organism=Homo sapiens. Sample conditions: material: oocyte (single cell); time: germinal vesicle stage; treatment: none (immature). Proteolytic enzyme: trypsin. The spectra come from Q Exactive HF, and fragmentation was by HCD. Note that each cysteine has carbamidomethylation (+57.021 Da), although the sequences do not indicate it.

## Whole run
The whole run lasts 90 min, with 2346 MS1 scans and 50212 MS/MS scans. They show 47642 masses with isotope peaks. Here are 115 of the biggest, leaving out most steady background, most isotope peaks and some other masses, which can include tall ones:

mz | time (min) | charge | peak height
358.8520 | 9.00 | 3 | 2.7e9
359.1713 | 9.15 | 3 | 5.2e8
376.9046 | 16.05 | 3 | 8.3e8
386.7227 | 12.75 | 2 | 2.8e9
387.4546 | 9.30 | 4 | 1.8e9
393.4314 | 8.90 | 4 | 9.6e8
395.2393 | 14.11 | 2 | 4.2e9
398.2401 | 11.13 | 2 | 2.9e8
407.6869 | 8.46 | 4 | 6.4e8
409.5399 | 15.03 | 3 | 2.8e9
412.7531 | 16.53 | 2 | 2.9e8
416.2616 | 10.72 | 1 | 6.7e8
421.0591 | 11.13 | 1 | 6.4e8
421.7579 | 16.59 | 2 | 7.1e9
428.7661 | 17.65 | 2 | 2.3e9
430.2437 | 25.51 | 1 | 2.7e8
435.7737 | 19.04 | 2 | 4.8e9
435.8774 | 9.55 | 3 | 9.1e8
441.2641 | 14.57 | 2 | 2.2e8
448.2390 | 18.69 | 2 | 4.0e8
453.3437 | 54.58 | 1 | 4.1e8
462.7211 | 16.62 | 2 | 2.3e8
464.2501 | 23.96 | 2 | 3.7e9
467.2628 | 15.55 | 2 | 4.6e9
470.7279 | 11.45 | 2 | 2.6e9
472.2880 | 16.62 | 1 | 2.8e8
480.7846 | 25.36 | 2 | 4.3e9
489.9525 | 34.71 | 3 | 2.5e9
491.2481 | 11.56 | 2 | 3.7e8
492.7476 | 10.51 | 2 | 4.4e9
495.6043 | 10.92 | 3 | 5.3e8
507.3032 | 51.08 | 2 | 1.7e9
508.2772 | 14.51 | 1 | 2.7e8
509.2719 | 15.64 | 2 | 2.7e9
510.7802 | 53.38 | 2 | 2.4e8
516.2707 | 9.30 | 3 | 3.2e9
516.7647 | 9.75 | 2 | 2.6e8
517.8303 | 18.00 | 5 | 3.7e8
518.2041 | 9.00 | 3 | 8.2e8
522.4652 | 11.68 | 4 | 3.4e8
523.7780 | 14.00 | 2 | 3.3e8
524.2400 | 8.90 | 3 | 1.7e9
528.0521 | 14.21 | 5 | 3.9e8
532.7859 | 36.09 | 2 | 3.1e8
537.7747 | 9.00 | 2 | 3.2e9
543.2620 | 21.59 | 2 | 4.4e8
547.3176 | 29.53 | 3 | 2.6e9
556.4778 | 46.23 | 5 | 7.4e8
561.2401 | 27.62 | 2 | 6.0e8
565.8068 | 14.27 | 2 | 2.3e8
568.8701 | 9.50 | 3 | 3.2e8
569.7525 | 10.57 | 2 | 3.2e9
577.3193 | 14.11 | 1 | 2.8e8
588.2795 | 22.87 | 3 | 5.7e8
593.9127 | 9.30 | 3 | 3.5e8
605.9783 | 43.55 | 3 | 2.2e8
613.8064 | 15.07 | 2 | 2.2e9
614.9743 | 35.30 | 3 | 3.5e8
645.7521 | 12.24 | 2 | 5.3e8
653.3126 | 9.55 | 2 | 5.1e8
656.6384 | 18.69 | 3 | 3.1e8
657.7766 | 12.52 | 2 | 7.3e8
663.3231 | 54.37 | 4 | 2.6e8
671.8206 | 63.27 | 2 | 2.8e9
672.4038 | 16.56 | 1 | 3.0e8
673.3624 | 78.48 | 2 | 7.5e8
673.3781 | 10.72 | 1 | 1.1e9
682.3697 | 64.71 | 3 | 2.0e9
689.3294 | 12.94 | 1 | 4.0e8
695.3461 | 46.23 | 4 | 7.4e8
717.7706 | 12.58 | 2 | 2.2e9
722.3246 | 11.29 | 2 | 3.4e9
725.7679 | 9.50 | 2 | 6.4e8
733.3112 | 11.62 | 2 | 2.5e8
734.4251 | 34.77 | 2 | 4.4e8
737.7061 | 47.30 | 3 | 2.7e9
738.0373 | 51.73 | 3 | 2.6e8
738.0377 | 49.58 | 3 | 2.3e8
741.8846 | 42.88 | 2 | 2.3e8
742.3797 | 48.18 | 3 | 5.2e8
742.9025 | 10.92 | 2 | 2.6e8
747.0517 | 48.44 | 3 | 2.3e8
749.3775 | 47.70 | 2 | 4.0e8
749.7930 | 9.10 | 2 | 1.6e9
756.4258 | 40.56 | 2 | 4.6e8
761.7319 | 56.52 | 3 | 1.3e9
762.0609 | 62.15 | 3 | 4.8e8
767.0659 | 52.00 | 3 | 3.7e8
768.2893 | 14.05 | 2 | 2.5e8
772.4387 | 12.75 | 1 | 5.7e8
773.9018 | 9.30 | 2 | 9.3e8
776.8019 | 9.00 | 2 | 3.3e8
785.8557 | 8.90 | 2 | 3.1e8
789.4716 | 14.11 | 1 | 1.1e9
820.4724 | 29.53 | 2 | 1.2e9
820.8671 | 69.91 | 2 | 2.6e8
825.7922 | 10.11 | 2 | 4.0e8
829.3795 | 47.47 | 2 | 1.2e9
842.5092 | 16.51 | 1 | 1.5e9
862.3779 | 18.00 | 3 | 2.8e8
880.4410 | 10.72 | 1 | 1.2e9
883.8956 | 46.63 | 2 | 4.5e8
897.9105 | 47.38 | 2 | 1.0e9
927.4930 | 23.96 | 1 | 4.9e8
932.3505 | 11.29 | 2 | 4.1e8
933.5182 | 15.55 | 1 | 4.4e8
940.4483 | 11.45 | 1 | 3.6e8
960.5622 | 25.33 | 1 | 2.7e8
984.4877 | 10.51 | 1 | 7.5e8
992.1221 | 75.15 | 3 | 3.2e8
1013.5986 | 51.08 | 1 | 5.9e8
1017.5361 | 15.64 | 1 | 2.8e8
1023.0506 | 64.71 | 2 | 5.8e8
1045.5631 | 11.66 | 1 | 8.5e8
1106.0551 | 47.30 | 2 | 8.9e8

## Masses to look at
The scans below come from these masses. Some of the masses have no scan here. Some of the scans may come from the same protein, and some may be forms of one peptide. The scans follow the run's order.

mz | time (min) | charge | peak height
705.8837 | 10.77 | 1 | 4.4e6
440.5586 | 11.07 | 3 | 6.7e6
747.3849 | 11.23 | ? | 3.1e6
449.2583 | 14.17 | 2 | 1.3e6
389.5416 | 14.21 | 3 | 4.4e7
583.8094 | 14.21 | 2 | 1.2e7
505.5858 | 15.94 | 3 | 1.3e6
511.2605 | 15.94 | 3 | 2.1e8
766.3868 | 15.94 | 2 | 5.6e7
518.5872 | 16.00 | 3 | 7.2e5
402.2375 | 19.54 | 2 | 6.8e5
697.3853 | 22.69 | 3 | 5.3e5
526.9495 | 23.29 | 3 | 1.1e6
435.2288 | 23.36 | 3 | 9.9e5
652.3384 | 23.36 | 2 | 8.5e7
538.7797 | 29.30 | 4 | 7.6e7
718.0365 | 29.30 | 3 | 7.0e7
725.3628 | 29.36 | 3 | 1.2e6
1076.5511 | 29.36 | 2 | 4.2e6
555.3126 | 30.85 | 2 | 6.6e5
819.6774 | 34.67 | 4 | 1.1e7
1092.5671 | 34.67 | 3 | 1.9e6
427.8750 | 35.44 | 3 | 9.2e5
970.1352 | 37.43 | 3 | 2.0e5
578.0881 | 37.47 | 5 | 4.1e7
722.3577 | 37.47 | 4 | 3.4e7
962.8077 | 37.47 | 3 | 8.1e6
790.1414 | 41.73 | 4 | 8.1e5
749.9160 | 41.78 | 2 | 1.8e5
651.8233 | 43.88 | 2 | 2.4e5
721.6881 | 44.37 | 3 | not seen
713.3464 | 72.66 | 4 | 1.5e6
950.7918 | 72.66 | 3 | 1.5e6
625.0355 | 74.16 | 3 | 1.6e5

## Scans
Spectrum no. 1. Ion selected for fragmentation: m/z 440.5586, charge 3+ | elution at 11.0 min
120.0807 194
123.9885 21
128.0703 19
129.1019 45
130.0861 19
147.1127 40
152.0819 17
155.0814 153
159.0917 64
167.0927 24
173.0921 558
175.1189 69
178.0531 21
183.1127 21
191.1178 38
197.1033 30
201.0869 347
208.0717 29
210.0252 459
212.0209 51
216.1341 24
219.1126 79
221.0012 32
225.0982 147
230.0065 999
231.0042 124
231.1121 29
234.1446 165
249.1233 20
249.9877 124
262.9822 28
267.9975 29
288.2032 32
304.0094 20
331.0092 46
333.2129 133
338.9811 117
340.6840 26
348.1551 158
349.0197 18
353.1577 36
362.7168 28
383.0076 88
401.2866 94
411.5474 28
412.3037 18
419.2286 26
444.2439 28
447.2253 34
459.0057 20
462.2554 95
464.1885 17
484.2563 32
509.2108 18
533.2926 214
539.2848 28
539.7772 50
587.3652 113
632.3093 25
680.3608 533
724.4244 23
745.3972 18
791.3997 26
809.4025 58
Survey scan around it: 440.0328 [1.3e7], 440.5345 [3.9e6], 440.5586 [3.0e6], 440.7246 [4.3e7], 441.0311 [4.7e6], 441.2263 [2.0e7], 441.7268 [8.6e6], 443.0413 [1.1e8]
Sequence: SHQAGDHWLIR (0.90)
From: Major vault protein (MVP, Q14764)
Matched peaks:
  175.1189 y1
  288.2032 y2
  401.2866 y3
  587.3652 y4
  724.4244 y5
  362.7168 y5 2+
  484.2563 y8 2+
  411.5474 y10 3+
  225.0982 b2
  353.1577 b3
  539.2848 y9-H2O 2+
  539.7772 y9-NH3 2+
  464.1885 b5-NH3
  197.1033 a2
  159.0917 immonium W

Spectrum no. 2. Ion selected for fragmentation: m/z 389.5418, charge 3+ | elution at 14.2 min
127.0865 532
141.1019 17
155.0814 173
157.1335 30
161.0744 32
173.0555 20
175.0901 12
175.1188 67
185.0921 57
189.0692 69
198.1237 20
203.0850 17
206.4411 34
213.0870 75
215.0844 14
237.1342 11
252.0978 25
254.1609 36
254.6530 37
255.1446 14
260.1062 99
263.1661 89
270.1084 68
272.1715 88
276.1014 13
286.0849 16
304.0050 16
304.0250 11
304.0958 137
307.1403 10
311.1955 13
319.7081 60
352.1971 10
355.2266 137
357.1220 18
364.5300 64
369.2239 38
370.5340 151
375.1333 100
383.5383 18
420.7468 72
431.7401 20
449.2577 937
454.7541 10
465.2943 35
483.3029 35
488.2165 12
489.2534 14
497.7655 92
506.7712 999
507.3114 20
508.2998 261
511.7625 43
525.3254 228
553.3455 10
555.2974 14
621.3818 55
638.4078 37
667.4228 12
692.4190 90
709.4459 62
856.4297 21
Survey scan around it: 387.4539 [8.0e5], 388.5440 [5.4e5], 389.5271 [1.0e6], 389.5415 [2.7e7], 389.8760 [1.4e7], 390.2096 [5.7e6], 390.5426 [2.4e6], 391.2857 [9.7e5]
Sequence: GPDGMALPRPR (0.99)
From: Major vault protein (MVP, Q14764)
Matched peaks:
  175.1188 y1
  272.1715 y2
  525.3254 y4
  263.1661 y4 2+
  638.4078 y5
  319.7081 y5 2+
  709.4459 y6
  355.2266 y6 2+
  420.7468 y7 2+
  449.2577 y8 2+
  506.7712 y9 2+
  555.2974 y10 2+
  370.5340 y10 3+
  155.0814 b2
  270.1084 b3
  254.1609 y2-H2O
  255.1446 y2-NH3
  507.3114 y4-H2O
  508.2998 y4-NH3
  254.6530 y4-NH3 2+
  621.3818 y5-NH3
  311.1955 y5-NH3 2+
  692.4190 y6-NH3
  497.7655 y9-H2O 2+
  252.0978 b3-H2O
  127.0865 a2
  383.5383 precursor-H2O 3+
  161.0744 internal GM-CO
  173.0555 internal DG
  175.0901 internal MA-CO
  185.0921 internal PD-CO
  189.0692 internal GM
  203.0850 internal MA
  213.0870 internal PD
  260.1062 internal GMA
  304.0958 internal DGM
  375.1333 internal DGMA

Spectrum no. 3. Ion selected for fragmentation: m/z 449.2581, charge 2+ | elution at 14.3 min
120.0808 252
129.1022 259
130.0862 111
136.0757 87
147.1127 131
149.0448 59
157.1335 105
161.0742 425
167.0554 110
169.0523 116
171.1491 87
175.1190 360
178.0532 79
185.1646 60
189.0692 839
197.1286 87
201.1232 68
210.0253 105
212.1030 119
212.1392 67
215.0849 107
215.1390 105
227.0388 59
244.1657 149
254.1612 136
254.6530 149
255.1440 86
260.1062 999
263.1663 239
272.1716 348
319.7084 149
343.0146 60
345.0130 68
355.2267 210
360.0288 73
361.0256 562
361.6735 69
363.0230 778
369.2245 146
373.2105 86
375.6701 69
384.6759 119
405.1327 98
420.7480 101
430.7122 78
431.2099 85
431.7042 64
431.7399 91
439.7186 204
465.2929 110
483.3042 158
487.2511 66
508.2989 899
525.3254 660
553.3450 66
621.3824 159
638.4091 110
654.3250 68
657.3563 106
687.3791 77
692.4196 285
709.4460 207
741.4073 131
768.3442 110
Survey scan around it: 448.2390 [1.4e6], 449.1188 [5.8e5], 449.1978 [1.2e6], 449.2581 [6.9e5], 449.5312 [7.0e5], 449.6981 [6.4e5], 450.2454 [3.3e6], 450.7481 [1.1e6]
Compared with scan 2, the neutral mass is about 269.10 Da lighter. The two peak together, so the shorter may have broken off the longer in the ion source. The peaks in common include that scan's y2, y4, y4 2+, y5, y5 2+, y6, y6 2+ and y7 2+.
Sequence: GMALPRPR (0.99)
From: Major vault protein (MVP, Q14764)
Matched peaks:
  175.1190 y1
  272.1716 y2
  525.3254 y4
  263.1663 y4 2+
  638.4091 y5
  319.7084 y5 2+
  709.4460 y6
  355.2267 y6 2+
  420.7480 y7 2+
  189.0692 b2
  260.1062 b3
  254.1612 y2-H2O
  255.1440 y2-NH3
  508.2989 y4-NH3
  254.6530 y4-NH3 2+
  621.3824 y5-NH3
  692.4196 y6-NH3
  161.0742 a2

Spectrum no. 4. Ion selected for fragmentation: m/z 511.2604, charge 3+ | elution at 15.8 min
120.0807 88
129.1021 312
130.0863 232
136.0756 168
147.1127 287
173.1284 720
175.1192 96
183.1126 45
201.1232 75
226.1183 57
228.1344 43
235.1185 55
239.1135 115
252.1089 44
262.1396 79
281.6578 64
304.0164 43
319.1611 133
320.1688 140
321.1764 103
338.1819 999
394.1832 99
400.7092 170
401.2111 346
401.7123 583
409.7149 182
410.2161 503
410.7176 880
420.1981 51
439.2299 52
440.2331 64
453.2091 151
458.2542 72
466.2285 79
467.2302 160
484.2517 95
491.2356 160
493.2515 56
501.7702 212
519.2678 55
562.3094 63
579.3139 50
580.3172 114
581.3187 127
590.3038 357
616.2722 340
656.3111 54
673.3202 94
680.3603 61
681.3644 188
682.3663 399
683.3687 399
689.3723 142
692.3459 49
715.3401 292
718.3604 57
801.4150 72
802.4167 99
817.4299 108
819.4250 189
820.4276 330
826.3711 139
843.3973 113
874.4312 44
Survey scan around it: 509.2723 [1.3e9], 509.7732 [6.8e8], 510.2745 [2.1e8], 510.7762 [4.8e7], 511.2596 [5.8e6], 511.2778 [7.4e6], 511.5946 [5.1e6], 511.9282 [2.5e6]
Sequence: VPHNAAVQVYDYR (0.99)
From: Major vault protein (MVP, Q14764)
Matched peaks:
  175.1192 y1
  338.1819 y2
  453.2091 y3
  616.2722 y4
  715.3401 y5
  843.3973 y6
  519.2678 b5
  590.3038 b6
  689.3723 b7
  817.4299 b8
  320.1688 y2-H2O
  826.3711 y6-NH3
  400.7092 b8-NH3 2+
  562.3094 a6
  394.1832 internal HNAA
  420.1981 internal PHNA
  491.2356 internal PHNAA
  136.0756 immonium Y

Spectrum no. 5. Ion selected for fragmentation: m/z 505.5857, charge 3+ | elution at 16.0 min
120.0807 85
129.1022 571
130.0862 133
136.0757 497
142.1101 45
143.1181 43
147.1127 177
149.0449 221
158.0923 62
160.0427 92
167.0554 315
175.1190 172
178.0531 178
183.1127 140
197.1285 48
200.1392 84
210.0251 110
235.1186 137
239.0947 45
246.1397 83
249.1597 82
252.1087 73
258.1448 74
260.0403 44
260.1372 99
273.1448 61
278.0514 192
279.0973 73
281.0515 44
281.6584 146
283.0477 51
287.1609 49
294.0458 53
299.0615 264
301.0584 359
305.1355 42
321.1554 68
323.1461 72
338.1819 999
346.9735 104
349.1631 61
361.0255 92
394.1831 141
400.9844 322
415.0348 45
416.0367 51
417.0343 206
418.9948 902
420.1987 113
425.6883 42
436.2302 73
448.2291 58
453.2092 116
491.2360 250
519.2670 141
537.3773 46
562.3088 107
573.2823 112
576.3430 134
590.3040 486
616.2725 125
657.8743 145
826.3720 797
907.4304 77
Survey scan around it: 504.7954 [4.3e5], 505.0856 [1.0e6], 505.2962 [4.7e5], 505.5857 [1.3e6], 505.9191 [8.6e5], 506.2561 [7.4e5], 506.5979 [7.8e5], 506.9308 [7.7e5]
Against scan 4, the neutral mass is about 17.02 Da lighter. The peaks in common include that scan's b5, b6, y1, y2, y3 and y4. Moved by the same mass: scan 4's y6 to 826.3720.
Sequence: VPHNAAVQ[Ammonia-loss]VYDYR (0.75)
From: Major vault protein (MVP, Q14764), if the peptide is right
Matched peaks:
  175.1190 y1
  338.1819 y2
  453.2092 y3
  616.2725 y4
  826.3720 y6
  197.1285 b2
  448.2291 b4
  519.2670 b5
  260.1372 b5 2+
  590.3040 b6
  158.0923 y1-NH3
  321.1554 y2-NH3
  907.4304 y7-H2O
  573.2823 b6-NH3
  562.3088 a6
  323.1461 internal HNA
  349.1631 internal PHN
  394.1831 internal HNAA
  420.1987 internal PHNA
  491.2360 internal PHNAA
  136.0757 immonium Y

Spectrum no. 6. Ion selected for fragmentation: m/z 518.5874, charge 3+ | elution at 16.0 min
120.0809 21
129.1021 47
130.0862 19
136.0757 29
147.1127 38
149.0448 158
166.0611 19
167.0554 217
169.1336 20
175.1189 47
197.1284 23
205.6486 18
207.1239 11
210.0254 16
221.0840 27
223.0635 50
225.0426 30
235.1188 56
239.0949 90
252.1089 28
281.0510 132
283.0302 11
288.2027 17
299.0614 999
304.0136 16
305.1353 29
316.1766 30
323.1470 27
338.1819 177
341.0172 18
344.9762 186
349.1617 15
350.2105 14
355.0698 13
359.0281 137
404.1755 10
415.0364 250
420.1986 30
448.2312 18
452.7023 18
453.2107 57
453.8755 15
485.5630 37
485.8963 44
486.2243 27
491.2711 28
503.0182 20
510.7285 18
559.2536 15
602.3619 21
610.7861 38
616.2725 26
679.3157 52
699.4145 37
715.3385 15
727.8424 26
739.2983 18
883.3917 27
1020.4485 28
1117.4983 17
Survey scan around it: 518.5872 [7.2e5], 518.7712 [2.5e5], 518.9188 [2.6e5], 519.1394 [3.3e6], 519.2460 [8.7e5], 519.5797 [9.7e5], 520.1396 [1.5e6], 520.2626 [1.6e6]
Sequence: no peptide assigned

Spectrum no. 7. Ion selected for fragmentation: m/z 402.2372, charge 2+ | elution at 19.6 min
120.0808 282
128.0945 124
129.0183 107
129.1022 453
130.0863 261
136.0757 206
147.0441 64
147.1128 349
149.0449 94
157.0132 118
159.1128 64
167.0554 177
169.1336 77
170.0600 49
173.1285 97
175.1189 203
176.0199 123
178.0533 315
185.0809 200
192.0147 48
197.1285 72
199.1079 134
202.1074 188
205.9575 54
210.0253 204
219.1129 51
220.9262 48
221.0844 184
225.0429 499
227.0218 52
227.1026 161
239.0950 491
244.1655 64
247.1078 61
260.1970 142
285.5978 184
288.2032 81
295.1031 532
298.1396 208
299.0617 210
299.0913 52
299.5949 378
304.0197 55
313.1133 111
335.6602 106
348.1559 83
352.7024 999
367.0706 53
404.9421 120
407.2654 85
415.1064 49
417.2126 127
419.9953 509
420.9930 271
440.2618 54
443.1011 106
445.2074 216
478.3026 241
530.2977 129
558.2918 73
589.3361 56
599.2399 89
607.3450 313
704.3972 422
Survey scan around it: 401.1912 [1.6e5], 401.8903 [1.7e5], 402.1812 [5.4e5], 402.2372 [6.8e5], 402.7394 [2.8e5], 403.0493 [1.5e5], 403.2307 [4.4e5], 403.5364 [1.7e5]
Sequence: VPEAFLK (0.99)
From: NAD(P)H oxidoreductase RTN4IP1, mitochondrial (RTN4IP1, Q8WWV3)
Matched peaks:
  147.1128 y1
  260.1970 y2
  407.2654 y3
  478.3026 y4
  607.3450 y5
  704.3972 y6
  352.7024 y6 2+
  197.1285 b2
  129.1022 y1-H2O
  130.0863 y1-NH3
  589.3361 y5-H2O
  169.1336 a2
  298.1396 internal PEA
  348.1559 internal EAF
  445.2074 internal PEAF
  558.2918 internal PEAFL
  120.0808 immonium F

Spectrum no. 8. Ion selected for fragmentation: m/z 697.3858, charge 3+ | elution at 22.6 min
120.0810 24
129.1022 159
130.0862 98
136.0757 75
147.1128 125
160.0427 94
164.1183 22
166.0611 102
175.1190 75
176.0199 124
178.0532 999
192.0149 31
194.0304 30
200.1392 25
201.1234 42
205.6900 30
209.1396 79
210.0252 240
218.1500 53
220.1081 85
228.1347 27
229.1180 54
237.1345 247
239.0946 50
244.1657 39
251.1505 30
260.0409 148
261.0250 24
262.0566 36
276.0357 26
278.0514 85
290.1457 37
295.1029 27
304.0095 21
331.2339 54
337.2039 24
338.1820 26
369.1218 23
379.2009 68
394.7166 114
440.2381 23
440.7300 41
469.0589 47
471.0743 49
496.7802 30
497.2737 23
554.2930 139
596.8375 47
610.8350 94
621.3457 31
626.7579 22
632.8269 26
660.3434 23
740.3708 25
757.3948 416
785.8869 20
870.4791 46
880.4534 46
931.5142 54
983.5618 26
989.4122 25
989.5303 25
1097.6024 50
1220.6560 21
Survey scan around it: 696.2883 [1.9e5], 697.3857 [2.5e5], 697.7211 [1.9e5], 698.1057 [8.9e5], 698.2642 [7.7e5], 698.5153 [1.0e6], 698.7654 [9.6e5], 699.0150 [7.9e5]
Sequence: LDSGKELHINLIPNKQDR (0.99)
From: Heat shock protein HSP 90-alpha (HSP90AA1, P07900)
Matched peaks:
  175.1190 y1
  290.1457 y2
  660.3434 y5
  757.3948 y6
  379.2009 y6 2+
  870.4791 y7
  983.5618 y8
  1097.6024 y9
  931.5142 y16 2+
  621.3457 y16 3+
  229.1180 b2
  880.4534 b8
  440.7300 b8 2+
  497.2737 b9 2+
  554.2930 b10 2+
  1220.6560 b11
  610.8350 b11 2+
  740.3708 y6-NH3
  596.8375 y10-H2O 2+
  201.1234 a2

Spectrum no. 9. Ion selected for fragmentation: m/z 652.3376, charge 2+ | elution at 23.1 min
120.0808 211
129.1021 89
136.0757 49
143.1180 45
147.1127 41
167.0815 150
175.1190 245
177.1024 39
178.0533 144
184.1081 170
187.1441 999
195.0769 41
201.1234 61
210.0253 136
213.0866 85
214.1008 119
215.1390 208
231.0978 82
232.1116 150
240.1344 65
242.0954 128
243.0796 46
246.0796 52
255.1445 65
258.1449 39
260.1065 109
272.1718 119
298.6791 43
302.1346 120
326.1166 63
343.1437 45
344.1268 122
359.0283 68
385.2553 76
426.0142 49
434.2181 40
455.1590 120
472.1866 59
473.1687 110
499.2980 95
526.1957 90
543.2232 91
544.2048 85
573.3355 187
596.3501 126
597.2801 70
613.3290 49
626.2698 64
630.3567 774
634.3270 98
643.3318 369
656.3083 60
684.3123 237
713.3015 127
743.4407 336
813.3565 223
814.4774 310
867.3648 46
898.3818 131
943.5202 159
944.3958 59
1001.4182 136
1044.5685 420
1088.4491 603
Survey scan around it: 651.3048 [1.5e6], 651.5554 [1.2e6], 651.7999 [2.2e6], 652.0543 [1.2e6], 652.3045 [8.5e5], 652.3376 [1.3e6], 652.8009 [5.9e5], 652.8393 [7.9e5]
Sequence: QMTEAIGPSTIR (0.99)
From: Major vault protein (MVP, Q14764)
Matched peaks:
  175.1190 y1
  573.3355 y5
  630.3567 y6
  743.4407 y7
  814.4774 y8
  943.5202 y9
  1044.5685 y10
  260.1065 b2
  613.3290 y6-NH3
  242.0954 b2-H2O
  243.0796 b2-NH3
  343.1437 b3-H2O
  344.1268 b3-NH3
  472.1866 b4-H2O
  473.1687 b4-NH3
  543.2232 b5-H2O
  544.2048 b5-NH3
  656.3083 b6-H2O
  232.1116 a2
  643.3318 precursor-H2O 2+
  187.1441 internal TI-CO
  213.0866 internal TE-H2O
  215.1390 internal TI
  231.0978 internal TE
  302.1346 internal TEA

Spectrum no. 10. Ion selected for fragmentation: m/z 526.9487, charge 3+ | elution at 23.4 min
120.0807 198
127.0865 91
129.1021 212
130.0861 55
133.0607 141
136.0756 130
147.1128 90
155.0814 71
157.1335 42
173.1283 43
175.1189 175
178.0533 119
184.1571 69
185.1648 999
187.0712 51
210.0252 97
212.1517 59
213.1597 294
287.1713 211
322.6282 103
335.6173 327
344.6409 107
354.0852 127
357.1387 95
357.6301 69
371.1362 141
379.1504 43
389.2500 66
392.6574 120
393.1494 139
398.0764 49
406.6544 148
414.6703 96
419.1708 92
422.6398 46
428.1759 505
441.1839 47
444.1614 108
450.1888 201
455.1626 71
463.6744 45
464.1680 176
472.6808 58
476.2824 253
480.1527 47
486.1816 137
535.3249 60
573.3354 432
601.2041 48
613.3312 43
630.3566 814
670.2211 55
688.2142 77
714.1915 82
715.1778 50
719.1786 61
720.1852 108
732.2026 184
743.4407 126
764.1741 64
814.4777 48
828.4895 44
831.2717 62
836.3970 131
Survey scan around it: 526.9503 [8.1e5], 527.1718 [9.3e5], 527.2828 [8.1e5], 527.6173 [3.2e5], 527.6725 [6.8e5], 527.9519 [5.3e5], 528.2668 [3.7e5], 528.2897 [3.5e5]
Against scan 9, the neutral mass is about 275.16 Da heavier. Shared peaks include scan 9's y1, y5, y6, y7 and y8.
Sequence: FKQMTEAIGPSTIR (0.99)
From: Major vault protein (MVP, Q14764)
Matched peaks:
  175.1189 y1
  389.2500 y3
  476.2824 y4
  573.3354 y5
  287.1713 y5 2+
  630.3566 y6
  743.4407 y7
  814.4777 y8
  836.3970 b7
  613.3312 y6-NH3
  120.0807 immonium F

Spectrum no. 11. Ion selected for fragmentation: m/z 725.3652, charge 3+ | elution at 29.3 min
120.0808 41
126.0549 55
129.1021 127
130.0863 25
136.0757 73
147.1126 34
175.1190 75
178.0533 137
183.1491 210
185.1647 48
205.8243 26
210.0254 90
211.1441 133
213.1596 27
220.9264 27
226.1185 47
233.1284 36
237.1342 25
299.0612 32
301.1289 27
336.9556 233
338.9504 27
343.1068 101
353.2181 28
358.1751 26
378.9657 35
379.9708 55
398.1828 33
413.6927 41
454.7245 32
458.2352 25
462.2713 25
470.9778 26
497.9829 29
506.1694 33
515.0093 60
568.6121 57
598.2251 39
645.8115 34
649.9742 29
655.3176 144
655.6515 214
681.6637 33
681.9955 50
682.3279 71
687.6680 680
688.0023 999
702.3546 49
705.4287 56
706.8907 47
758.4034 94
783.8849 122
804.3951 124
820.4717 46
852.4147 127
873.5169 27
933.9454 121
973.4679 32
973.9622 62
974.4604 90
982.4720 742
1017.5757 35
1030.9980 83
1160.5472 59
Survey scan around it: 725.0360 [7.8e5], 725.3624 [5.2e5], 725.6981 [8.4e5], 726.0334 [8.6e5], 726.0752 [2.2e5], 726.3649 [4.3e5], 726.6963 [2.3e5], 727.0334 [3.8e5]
Sequence: IPPYHYIHVLDQNSNVSR and a sodium ion in place of a proton (+21.982 Da), position not fixed by the fragments (0.90)
From: Major vault protein (MVP, Q14764)
Matched peaks:
  175.1190 y1
  804.3951 y7
  645.8115 y11 2+
  702.3546 y12 2+
  783.8849 y13 2+
  852.4147 y14 2+
  933.9454 y15 2+
  982.4720 y16 2+
  655.3176 y16 3+
  1030.9980 y17 2+
  687.6680 y17 3+
  211.1441 b2
  458.2352 y4-NH3
  973.4679 y16-H2O 2+
  973.9622 y16-NH3 2+
  183.1491 a2
  358.1751 internal PPY
  398.1828 internal PYH
  136.0757 immonium Y
  655.6515 y16 3+ 13C
  688.0023 y17 3+ 13C
  974.4604 y16-NH3 2+ 13C

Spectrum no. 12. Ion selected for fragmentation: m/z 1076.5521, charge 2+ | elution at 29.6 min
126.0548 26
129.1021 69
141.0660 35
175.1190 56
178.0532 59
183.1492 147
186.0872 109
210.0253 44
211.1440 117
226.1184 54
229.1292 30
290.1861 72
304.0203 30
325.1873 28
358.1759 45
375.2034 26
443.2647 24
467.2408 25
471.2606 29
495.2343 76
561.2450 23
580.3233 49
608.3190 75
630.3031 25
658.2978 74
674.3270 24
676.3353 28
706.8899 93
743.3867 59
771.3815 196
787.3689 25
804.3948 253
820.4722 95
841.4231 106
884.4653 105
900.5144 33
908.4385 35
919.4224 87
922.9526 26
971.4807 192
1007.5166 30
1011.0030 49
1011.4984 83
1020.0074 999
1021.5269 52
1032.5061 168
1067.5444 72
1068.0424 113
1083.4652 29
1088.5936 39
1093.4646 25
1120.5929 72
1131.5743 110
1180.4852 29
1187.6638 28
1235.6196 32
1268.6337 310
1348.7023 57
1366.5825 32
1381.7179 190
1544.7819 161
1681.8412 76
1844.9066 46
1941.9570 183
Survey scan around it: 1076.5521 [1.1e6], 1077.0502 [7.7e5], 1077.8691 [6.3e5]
Compared with scan 11, the neutral mass is about 21.98 Da lighter. The peaks in common include that scan's b2, y1 and y7. Shifted by that mass, divided by the ion's charge: that scan's y14 2+ to 841.4231, y15 2+ to 922.9526, y16 2+ to 971.4807, y17 2+ to 1020.0074.
Sequence: IPPYHYIHVLDQNSNVSR (0.99)
From: Major vault protein (MVP, Q14764)
Matched peaks:
  175.1190 y1
  676.3353 y6
  804.3948 y7
  919.4224 y8
  1032.5061 y9
  1131.5743 y10
  1268.6337 y11
  1381.7179 y12
  1544.7819 y13
  1681.8412 y14
  841.4231 y14 2+
  1844.9066 y15
  922.9526 y15 2+
  1941.9570 y16
  971.4807 y16 2+
  1020.0074 y17 2+
  211.1440 b2
  471.2606 b4
  608.3190 b5
  771.3815 b6
  884.4653 b7
  1021.5269 b8
  1120.5929 b9
  1348.7023 b11
  787.3689 y7-NH3
  1011.0030 y17-H2O 2+
  1011.4984 y17-NH3 2+
  290.1861 b3-H2O
  183.1492 a2
  443.2647 a4
  580.3233 a5
  743.3867 a6
  1067.5444 precursor-H2O 2+
  1068.0424 precursor-NH3 2+
  358.1759 internal PPY
  495.2343 internal PPYH
  561.2450 internal PYHY
  658.2978 internal PPYHY
  674.3270 internal PYHYI

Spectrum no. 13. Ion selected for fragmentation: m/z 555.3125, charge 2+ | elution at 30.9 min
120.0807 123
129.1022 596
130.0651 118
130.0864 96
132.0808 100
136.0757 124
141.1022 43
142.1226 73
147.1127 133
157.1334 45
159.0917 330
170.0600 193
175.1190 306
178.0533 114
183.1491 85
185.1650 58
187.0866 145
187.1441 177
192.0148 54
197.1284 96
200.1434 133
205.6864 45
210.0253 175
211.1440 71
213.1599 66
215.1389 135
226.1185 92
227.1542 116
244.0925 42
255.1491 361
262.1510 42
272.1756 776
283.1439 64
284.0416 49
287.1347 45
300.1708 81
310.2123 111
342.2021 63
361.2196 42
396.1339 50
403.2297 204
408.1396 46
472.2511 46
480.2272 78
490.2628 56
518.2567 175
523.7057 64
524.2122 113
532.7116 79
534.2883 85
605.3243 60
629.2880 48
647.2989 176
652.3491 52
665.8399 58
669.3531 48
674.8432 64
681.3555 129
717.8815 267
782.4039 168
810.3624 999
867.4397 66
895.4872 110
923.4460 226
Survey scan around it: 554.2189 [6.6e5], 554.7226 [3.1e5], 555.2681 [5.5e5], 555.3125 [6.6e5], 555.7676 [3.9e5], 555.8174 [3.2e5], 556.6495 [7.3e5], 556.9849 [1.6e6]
Sequence: LTLTFSAQTK (0.99)
From: Protein diaphanous homolog 1 (DIAPH1, O60610)
Matched peaks:
  147.1127 y1
  534.2883 y5
  681.3555 y6
  782.4039 y7
  895.4872 y8
  215.1389 b2
  129.1022 y1-H2O
  130.0864 y1-NH3
  490.2628 y9-NH3 2+
  197.1284 b2-H2O
  310.2123 b3-H2O
  187.1441 a2
  120.0807 immonium F

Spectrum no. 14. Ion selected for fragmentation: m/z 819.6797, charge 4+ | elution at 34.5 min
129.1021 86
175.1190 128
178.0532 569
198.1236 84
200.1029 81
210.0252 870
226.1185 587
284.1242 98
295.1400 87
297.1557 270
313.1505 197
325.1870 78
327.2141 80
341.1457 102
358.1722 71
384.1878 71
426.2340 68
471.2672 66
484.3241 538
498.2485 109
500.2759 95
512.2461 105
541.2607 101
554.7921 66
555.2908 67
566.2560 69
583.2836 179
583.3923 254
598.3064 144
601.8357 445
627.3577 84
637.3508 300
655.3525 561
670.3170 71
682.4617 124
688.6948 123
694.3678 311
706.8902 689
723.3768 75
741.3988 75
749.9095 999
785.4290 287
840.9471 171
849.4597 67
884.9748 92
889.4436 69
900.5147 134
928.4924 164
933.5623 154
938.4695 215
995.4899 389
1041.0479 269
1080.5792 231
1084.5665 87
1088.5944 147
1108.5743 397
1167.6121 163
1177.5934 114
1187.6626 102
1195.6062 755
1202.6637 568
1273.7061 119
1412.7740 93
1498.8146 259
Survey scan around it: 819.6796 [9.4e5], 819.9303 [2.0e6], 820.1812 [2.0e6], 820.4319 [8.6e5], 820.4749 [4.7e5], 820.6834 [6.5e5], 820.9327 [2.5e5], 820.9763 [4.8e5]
Sequence: RVASGPSPGEGISPQSAQAPQAPGDNHVVPVLR (0.99)
From: Major vault protein (MVP, Q14764)
Matched peaks:
  175.1190 y1
  484.3241 y4
  583.3923 y5
  682.4617 y6
  933.5623 y8
  1202.6637 y11
  601.8357 y11 2+
  1273.7061 y12
  637.3508 y12 2+
  1498.8146 y14
  749.9095 y14 2+
  500.2759 y14 3+
  785.4290 y15 2+
  849.4597 y16 2+
  884.9748 y17 2+
  928.4924 y18 2+
  1041.0479 y20 2+
  694.3678 y20 3+
  1084.5665 y21 2+
  723.3768 y21 3+
  327.2141 b3
  471.2672 b5
  655.3525 b7
  938.4695 b10
  995.4899 b11
  498.2485 b11 2+
  1108.5743 b12
  554.7921 b12 2+
  1195.6062 b13
  598.3064 b13 2+
  889.4436 b19 2+
  1088.5944 y10-NH3
  741.3988 y14-NH3 2+
  840.9471 y16-NH3 2+
  1177.5934 b13-H2O
  627.3577 a7
  1080.5792 a12
  1167.6121 a13
  198.1236 internal PQ-CO
  200.1029 internal AQ
  226.1185 internal PQ
  284.1242 internal PGE
  295.1400 internal SPQ-H2O
  297.1557 internal QAP
  313.1505 internal SPQ
  341.1457 internal PGEG
  358.1722 internal SAQA
  384.1878 internal PQSA
  426.2340 internal ISPQ
  512.2461 internal PQSAQ
  541.2607 internal PGEGIS
  566.2560 internal PQAPGD
  583.2836 internal PQSAQA
  555.2908 b12 2+ 13C

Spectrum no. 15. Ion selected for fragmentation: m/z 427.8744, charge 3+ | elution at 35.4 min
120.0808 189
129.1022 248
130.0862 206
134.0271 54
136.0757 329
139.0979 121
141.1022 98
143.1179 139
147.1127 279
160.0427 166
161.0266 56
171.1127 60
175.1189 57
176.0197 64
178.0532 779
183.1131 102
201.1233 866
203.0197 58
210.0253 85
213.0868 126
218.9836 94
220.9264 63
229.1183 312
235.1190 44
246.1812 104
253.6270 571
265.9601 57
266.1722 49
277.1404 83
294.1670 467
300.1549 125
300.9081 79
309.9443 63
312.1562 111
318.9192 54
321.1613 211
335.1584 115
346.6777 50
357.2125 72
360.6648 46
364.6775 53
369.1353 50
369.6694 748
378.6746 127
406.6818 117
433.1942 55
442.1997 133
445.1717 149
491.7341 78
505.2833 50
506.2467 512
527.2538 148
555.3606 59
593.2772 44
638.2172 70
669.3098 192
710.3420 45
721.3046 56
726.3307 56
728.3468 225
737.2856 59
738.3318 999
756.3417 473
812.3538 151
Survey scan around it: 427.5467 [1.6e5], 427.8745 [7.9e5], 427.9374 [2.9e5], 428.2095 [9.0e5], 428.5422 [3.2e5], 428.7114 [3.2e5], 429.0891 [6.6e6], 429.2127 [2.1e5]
Sequence: DLAVAGPEMQVK with an aluminium ion in place of three protons (+23.958 Da) (unlocalised) (0.90)
From: Major vault protein (MVP, Q14764)
Matched peaks:
  147.1127 y1
  246.1812 y2
  505.2833 y4
  812.3538 y7
  406.6818 y7 2+
  442.1997 y8 2+
  491.7341 y9 2+
  527.2538 y10 2+
  229.1183 b2
  300.1549 b3
  129.1022 y1-H2O
  130.0862 y1-NH3
  357.2125 y3-NH3
  433.1942 y8-H2O 2+
  201.1233 a2

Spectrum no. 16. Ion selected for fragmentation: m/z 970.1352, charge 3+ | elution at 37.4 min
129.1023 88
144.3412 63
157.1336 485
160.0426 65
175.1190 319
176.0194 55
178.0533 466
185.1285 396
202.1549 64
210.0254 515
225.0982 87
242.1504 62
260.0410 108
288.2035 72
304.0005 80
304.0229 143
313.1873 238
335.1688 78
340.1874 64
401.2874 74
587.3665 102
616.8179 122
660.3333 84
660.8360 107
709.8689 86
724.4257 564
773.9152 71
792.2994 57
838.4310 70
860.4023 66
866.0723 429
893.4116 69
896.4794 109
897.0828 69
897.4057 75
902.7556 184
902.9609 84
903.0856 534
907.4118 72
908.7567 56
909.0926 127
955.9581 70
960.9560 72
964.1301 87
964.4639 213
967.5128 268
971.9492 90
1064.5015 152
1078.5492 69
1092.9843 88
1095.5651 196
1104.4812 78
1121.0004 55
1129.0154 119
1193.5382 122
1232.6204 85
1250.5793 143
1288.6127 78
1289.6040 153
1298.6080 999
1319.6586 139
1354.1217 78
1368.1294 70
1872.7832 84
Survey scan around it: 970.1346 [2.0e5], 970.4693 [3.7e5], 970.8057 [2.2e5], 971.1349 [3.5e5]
Compared with scan 1, this peptide measures about 1588.73 Da heavier. Recurring here: that scan's y1, y2, y3, y4 and y5.
Sequence: ALQPLEEGEDEEKVSHQAGDHWLIR, carrying a sodium ion in place of a proton (+21.982 Da) at an undetermined site (0.90)
From: Major vault protein (MVP, Q14764)
Matched peaks:
  175.1190 y1
  288.2035 y2
  401.2874 y3
  587.3665 y4
  724.4257 y5
  896.4794 y7
  967.5128 y8
  1095.5651 y9
  1232.6204 y10
  616.8179 y10 2+
  1319.6586 y11
  660.3333 y11 2+
  709.8689 y12 2+
  773.9152 y13 2+
  838.4310 y14 2+
  902.9609 y15 2+
  1129.0154 y19 2+
  1193.5382 y20 2+
  1298.6080 y22 2+
  866.0723 y22 3+
  908.7567 y23 3+
  185.1285 b2
  313.1873 b3
  1104.4812 b10
  907.4118 b16 2+
  1092.9843 b20 2+
  1078.5492 y9-NH3
  1289.6040 y22-H2O 2+
  1354.1217 y23-NH3 2+
  157.1336 a2
  964.1301 precursor-H2O 3+
  964.4639 precursor-NH3 3+
  225.0982 internal SH
  242.1504 internal LQ
  340.1874 internal PLE
  660.8360 y11 2+ 13C
  909.0926 y23 3+ 13C

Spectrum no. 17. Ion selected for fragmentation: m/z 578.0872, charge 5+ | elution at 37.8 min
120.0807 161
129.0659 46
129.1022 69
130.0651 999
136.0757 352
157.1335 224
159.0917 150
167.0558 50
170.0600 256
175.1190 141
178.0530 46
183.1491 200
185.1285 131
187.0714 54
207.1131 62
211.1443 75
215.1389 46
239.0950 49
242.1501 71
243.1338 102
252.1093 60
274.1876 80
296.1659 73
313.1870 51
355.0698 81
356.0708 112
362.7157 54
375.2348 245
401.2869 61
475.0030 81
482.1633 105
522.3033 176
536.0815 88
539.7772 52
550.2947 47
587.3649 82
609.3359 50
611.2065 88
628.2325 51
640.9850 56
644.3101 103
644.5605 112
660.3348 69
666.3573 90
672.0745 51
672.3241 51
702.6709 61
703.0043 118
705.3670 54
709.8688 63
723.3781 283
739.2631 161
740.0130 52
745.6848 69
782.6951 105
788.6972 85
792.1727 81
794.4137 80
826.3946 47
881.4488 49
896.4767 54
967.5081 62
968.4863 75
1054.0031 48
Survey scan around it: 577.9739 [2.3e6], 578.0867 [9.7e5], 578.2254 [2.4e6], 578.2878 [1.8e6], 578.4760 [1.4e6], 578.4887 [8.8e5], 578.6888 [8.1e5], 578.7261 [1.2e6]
Relative to scan 16, this peptide measures about 21.98 Da lighter. The peaks in common include scan 16's b3, y1, y3, y4, y7, y8, y11 2+ and y12 2+.
Sequence: ALQPLEEGEDEEKVSHQAGDHWLIR (0.99)
From: Major vault protein (MVP, Q14764)
Matched peaks:
  175.1190 y1
  401.2869 y3
  587.3649 y4
  362.7157 y5 2+
  896.4767 y7
  967.5081 y8
  660.3348 y11 2+
  709.8688 y12 2+
  702.6709 y18 3+
  745.6848 y19 3+
  788.6972 y20 3+
  826.3946 y21 3+
  185.1285 b2
  313.1870 b3
  539.7772 y9-NH3 2+
  157.1335 a2
  159.0917 immonium W
  703.0043 y18 3+ 13C

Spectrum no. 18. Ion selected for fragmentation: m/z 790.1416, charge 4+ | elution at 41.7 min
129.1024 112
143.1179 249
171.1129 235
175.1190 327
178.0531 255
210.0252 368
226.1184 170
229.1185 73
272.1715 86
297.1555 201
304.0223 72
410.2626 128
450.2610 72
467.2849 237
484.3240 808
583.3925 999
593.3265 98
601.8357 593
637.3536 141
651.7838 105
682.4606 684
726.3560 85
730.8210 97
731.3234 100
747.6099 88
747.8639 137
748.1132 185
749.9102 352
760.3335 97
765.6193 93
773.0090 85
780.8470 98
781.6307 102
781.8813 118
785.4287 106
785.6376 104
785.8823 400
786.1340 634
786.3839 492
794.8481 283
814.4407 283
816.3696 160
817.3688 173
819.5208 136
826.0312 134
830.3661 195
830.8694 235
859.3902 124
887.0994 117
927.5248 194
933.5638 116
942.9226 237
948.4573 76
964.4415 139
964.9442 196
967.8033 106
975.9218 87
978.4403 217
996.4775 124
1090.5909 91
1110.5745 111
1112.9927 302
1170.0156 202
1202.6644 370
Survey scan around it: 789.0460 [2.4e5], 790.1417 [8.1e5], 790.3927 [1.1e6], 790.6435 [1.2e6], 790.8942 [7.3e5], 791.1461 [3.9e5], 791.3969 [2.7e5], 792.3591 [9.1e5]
Sequence: VASGPSPGEGISPQSAQAPQAPGDNHVVPVLR, carrying a calcium ion in place of two protons (+37.947 Da) at an undetermined site (0.40)
From: Major vault protein (MVP, Q14764), if the peptide is right
Matched peaks:
  175.1190 y1
  484.3240 y4
  583.3925 y5
  682.4606 y6
  819.5208 y7
  410.2626 y7 2+
  933.5638 y8
  467.2849 y8 2+
  1202.6644 y11
  601.8357 y11 2+
  637.3536 y12 2+
  749.9102 y14 2+
  785.4287 y15 2+
  887.0994 y26 3+
  948.4573 y28 3+
  996.4775 y30 3+
  747.6099 y30 4+
  171.1129 b2
  593.3265 y11-NH3 2+
  297.1555 b4-H2O
  143.1179 a2
  785.6376 precursor-H2O 4+
  785.8823 precursor-NH3 4+
  226.1184 internal PQ
  747.8639 y30 4+ 13C
  748.1132 y30 4+ 13C2
  786.1340 precursor-NH3 4+ 13C
  786.3839 precursor-NH3 4+ 13C2

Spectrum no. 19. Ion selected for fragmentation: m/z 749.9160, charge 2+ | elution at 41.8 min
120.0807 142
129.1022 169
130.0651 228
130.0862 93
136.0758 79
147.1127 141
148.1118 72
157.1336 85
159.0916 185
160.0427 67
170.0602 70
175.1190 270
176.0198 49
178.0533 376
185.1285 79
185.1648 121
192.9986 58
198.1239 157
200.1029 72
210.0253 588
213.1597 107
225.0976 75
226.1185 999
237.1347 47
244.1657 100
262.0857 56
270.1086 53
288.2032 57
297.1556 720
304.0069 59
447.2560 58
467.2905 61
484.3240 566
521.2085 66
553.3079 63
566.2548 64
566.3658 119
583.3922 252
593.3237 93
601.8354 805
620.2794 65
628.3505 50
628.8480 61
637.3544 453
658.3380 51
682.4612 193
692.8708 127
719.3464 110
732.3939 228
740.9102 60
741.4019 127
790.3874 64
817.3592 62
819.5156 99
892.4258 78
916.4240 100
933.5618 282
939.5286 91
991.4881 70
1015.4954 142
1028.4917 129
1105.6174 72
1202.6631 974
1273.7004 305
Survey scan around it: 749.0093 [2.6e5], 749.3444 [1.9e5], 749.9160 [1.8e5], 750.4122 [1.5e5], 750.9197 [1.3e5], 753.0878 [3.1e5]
Relative to scan 14, the neutral mass is about 1776.87 Da lighter. Shared peaks include scan 14's y4, y5, y6, y8, y11, y11 2+, y12 and y12 2+.
Sequence: PQAPGDNHVVPVLR (0.90)
From: Major vault protein (MVP, Q14764)
Matched peaks:
  175.1190 y1
  288.2032 y2
  484.3240 y4
  583.3922 y5
  682.4612 y6
  819.5156 y7
  933.5618 y8
  1105.6174 y10
  553.3079 y10 2+
  1202.6631 y11
  601.8354 y11 2+
  1273.7004 y12
  637.3544 y12 2+
  226.1185 b2
  297.1556 b3
  566.2548 b6
  817.3592 b8
  916.4240 b9
  1015.4954 b10
  566.3658 y5-NH3
  593.3237 y11-NH3 2+
  628.3505 y12-H2O 2+
  692.8708 y13-NH3 2+
  198.1239 a2
  740.9102 precursor-H2O 2+
  741.4019 precursor-NH3 2+
  185.1648 internal VL-CO
  200.1029 internal QA
  213.1597 internal VL
  237.1347 internal HV
  270.1086 internal PGD
  521.2085 internal PGDNH
  620.2794 internal PGDNHV
  628.8480 y12-H2O 2+ 13C

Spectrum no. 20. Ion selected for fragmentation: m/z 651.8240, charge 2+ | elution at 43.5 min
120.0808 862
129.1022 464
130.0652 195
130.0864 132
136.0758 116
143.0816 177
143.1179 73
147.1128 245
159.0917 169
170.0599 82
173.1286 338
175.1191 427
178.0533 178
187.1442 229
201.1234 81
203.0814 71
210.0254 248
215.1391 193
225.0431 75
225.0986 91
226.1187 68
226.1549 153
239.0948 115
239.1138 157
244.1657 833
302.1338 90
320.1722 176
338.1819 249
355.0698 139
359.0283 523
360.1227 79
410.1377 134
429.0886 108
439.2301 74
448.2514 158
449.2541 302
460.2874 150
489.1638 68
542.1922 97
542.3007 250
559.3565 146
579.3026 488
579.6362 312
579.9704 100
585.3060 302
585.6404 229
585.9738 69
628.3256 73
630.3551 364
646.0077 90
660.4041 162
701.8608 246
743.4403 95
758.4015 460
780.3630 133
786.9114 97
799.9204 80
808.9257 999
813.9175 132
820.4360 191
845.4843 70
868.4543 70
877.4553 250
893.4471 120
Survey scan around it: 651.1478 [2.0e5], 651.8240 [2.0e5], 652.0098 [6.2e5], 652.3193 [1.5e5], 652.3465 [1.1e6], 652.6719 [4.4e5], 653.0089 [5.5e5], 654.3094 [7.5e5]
Compared with scan 9, the neutral mass is about 1.03 Da lighter. Shared peaks include that scan's y1, y6 and y7.
Sequence: [Gln->pyro-Glu]-QM[Oxidation]TEAIGPSTIR (0.90)
From: Major vault protein (MVP, Q14764)
Matched peaks:
  175.1191 y1
  630.3551 y6
  743.4403 y7
  360.1227 b3
  489.1638 b4
  542.1922 b5-H2O

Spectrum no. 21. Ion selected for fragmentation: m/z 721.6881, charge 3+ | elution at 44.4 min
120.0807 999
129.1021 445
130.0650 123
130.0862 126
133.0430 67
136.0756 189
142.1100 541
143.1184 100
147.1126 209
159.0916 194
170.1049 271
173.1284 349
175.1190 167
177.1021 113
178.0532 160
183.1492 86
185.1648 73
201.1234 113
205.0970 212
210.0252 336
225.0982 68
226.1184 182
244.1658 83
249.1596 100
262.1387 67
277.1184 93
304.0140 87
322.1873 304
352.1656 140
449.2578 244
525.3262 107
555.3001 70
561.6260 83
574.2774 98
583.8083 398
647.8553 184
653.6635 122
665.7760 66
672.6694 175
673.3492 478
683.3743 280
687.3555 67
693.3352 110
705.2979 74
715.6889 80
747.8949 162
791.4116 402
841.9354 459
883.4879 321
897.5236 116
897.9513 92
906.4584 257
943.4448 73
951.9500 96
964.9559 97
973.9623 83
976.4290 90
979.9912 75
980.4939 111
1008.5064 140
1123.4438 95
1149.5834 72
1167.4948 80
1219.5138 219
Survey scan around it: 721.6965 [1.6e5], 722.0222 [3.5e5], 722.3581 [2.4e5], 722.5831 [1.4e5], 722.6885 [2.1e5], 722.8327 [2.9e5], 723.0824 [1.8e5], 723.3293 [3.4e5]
Relative to scan 2, this peptide measures about 996.44 Da heavier. Recurring here: scan 2's y1, y4, y8 2+ and y10 2+.
Sequence: FGFETSEAKGPDGMALPRPR (0.90)
From: Major vault protein (MVP, Q14764)
Matched peaks:
  175.1190 y1
  525.3262 y4
  449.2578 y8 2+
  555.3001 y10 2+
  583.8083 y11 2+
  647.8553 y12 2+
  683.3743 y13 2+
  747.8949 y14 2+
  791.4116 y15 2+
  841.9354 y16 2+
  906.4584 y17 2+
  979.9912 y18 2+
  653.6635 y18 3+
  1008.5064 y19 2+
  672.6694 y19 3+
  205.0970 b2
  352.1656 b3
  1149.5834 y11-NH3
  897.9513 y17-NH3 2+
  177.1021 a2
  715.6889 precursor-H2O 3+
  277.1184 internal FE
  120.0807 immonium F
  980.4939 y18 2+ 13C

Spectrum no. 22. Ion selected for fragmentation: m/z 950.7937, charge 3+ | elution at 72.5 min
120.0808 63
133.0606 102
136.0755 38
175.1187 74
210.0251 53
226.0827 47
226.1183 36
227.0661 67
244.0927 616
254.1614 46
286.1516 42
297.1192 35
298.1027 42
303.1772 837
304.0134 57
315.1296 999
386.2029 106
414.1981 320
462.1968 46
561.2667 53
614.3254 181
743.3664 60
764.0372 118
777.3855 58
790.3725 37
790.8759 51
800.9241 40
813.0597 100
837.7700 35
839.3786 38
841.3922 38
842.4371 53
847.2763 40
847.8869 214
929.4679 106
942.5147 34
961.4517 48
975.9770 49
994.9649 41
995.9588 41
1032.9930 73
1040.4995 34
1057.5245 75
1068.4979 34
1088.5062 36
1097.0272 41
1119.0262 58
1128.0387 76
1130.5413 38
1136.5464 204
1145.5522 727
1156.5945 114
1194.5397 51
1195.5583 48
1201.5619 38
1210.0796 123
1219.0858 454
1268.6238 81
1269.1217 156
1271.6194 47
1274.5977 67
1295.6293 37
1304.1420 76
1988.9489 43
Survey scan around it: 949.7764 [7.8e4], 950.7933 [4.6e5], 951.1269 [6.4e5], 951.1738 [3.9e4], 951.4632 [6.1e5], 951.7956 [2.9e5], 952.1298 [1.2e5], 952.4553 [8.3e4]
Sequence: DQAVFPQNGLVVSSVDVQSVEPVDQR with a calcium ion in place of two protons (+37.947 Da); the site is not settled (0.90)
From: Major vault protein (MVP, Q14764)
Matched peaks:
  175.1187 y1
  303.1772 y2
  614.3254 y5
  743.3664 y6
  842.4371 y7
  929.4679 y8
  1057.5245 y9
  1156.5945 y10
  841.3922 y15 2+
  975.9770 y18 2+
  1032.9930 y19 2+
  1097.0272 y20 2+
  1145.5522 y21 2+
  1219.0858 y22 2+
  1268.6238 y23 2+
  1304.1420 y24 2+
  244.0927 b2
  315.1296 b3
  414.1981 b4
  561.2667 b5
  286.1516 y2-NH3
  1040.4995 y9-NH3
  1088.5062 y20-NH3 2+
  1136.5464 y21-H2O 2+
  1210.0796 y22-H2O 2+
  1295.6293 y24-NH3 2+
  226.0827 b2-H2O
  227.0661 b2-NH3
  297.1192 b3-H2O
  298.1027 b3-NH3
  386.2029 a4
  226.1183 internal PQ
  120.0808 immonium F
  1269.1217 y23 2+ 13C

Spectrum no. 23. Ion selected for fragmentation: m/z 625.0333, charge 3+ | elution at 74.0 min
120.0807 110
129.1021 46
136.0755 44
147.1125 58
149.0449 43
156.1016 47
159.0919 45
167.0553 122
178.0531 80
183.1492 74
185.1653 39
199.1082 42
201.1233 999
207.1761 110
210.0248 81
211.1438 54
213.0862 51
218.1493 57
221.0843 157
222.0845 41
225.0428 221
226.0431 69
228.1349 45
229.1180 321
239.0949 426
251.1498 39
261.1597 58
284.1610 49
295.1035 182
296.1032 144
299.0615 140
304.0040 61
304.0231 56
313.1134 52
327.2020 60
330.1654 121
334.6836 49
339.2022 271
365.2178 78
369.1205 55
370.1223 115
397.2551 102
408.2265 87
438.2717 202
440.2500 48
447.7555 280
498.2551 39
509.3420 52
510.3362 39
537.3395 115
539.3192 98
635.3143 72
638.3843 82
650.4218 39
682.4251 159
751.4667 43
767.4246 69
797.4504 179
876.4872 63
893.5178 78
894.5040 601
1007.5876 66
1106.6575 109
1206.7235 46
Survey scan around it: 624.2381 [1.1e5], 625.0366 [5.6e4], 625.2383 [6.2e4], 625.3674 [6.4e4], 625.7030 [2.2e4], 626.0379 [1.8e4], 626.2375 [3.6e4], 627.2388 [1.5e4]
Sequence: DITPLQVVLPN[Deamidated]TALHLK (0.99)
From: Major vault protein (MVP, Q14764)
Matched peaks:
  147.1125 y1
  397.2551 y3
  510.3362 y4
  682.4251 y6
  797.4504 y7
  894.5040 y8
  447.7555 y8 2+
  1007.5876 y9
  1106.6575 y10
  229.1180 b2
  330.1654 b3
  767.4246 b7
  129.1021 y1-H2O
  876.4872 y8-H2O
  201.1233 a2
  183.1492 internal PL-CO
  199.1082 internal TP
  211.1438 internal PL
  213.0862 internal PN[Deamidated]
  228.1349 internal QV
  251.1498 internal LH
  327.2020 internal QVV
  339.2022 internal PLQ
  438.2717 internal PLQV
  440.2500 internal TPLQ
  498.2551 internal PN[Deamidated]TAL
  537.3395 internal PLQVV
  635.3143 internal PN[Deamidated]TALH
  650.4218 internal PLQVVL

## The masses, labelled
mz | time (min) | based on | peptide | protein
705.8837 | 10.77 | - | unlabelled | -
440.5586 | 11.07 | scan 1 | SHQAGDHWLIR | MVP
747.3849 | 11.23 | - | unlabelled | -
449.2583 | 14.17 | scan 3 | GMALPRPR | MVP
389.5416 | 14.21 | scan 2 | GPDGMALPRPR | MVP
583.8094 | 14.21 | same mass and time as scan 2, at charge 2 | GPDGMALPRPR | MVP
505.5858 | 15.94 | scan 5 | VPHNAAVQ[Ammonia-loss]VYDYR (uncertain) | MVP, if the peptide is right
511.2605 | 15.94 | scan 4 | VPHNAAVQVYDYR | MVP
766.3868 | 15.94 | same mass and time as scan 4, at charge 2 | VPHNAAVQVYDYR | MVP
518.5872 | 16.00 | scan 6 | unlabelled | -
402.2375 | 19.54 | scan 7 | VPEAFLK | RTN4IP1
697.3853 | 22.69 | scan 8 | LDSGKELHINLIPNKQDR | HSP90AA1
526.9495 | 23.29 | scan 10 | FKQMTEAIGPSTIR | MVP
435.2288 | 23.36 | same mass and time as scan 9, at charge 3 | QMTEAIGPSTIR | MVP
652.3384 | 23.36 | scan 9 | QMTEAIGPSTIR | MVP
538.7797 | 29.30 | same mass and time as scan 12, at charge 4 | IPPYHYIHVLDQNSNVSR | MVP
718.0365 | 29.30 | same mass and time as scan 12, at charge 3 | IPPYHYIHVLDQNSNVSR | MVP
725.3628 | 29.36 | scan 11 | IPPYHYIHVLDQNSNVSR + a sodium ion in place of a proton (+21.982 Da) (site open) | MVP
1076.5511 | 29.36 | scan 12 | IPPYHYIHVLDQNSNVSR | MVP
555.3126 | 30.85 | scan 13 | LTLTFSAQTK | DIAPH1
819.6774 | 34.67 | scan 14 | RVASGPSPGEGISPQSAQAPQAPGDNHVVPVLR | MVP
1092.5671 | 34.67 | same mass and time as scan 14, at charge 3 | RVASGPSPGEGISPQSAQAPQAPGDNHVVPVLR | MVP
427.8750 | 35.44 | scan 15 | DLAVAGPEMQVK with an aluminium ion in place of three protons (+23.958 Da); the site is not settled | MVP
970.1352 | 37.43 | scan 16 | ALQPLEEGEDEEKVSHQAGDHWLIR plus a sodium ion in place of a proton (+21.982 Da), site not determined | MVP
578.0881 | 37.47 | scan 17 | ALQPLEEGEDEEKVSHQAGDHWLIR | MVP
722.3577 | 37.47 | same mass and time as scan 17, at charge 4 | ALQPLEEGEDEEKVSHQAGDHWLIR | MVP
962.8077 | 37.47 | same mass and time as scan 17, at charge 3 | ALQPLEEGEDEEKVSHQAGDHWLIR | MVP
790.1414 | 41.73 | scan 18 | VASGPSPGEGISPQSAQAPQAPGDNHVVPVLR and a calcium ion in place of two protons (+37.947 Da), position not fixed by the fragments (only a guess) | MVP, if the peptide is right
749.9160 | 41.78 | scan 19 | PQAPGDNHVVPVLR | MVP
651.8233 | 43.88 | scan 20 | [Gln->pyro-Glu]-QM[Oxidation]TEAIGPSTIR | MVP
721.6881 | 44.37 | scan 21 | FGFETSEAKGPDGMALPRPR | MVP
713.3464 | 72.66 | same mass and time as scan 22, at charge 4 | DQAVFPQNGLVVSSVDVQSVEPVDQR with a calcium ion in place of two protons (+37.947 Da) (unlocalised) | MVP
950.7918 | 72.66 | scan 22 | DQAVFPQNGLVVSSVDVQSVEPVDQR with a calcium ion in place of two protons (+37.947 Da); the site is not settled | MVP
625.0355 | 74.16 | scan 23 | DITPLQVVLPN[Deamidated]TALHLK | MVP

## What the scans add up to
- Scans 1, 2, 3, 4, 9, 10, 11, 12, 14, 15, 16, 17, 19, 20, 21, 22 and 23: 14 peptides of Major vault protein (MVP, Q14764). These scans cover residues 10-27, 108-124, 336-360, 462-474, 604-649, 795-820 and 861-893 of its 893 residues. Scans 5 and 18 may belong here too.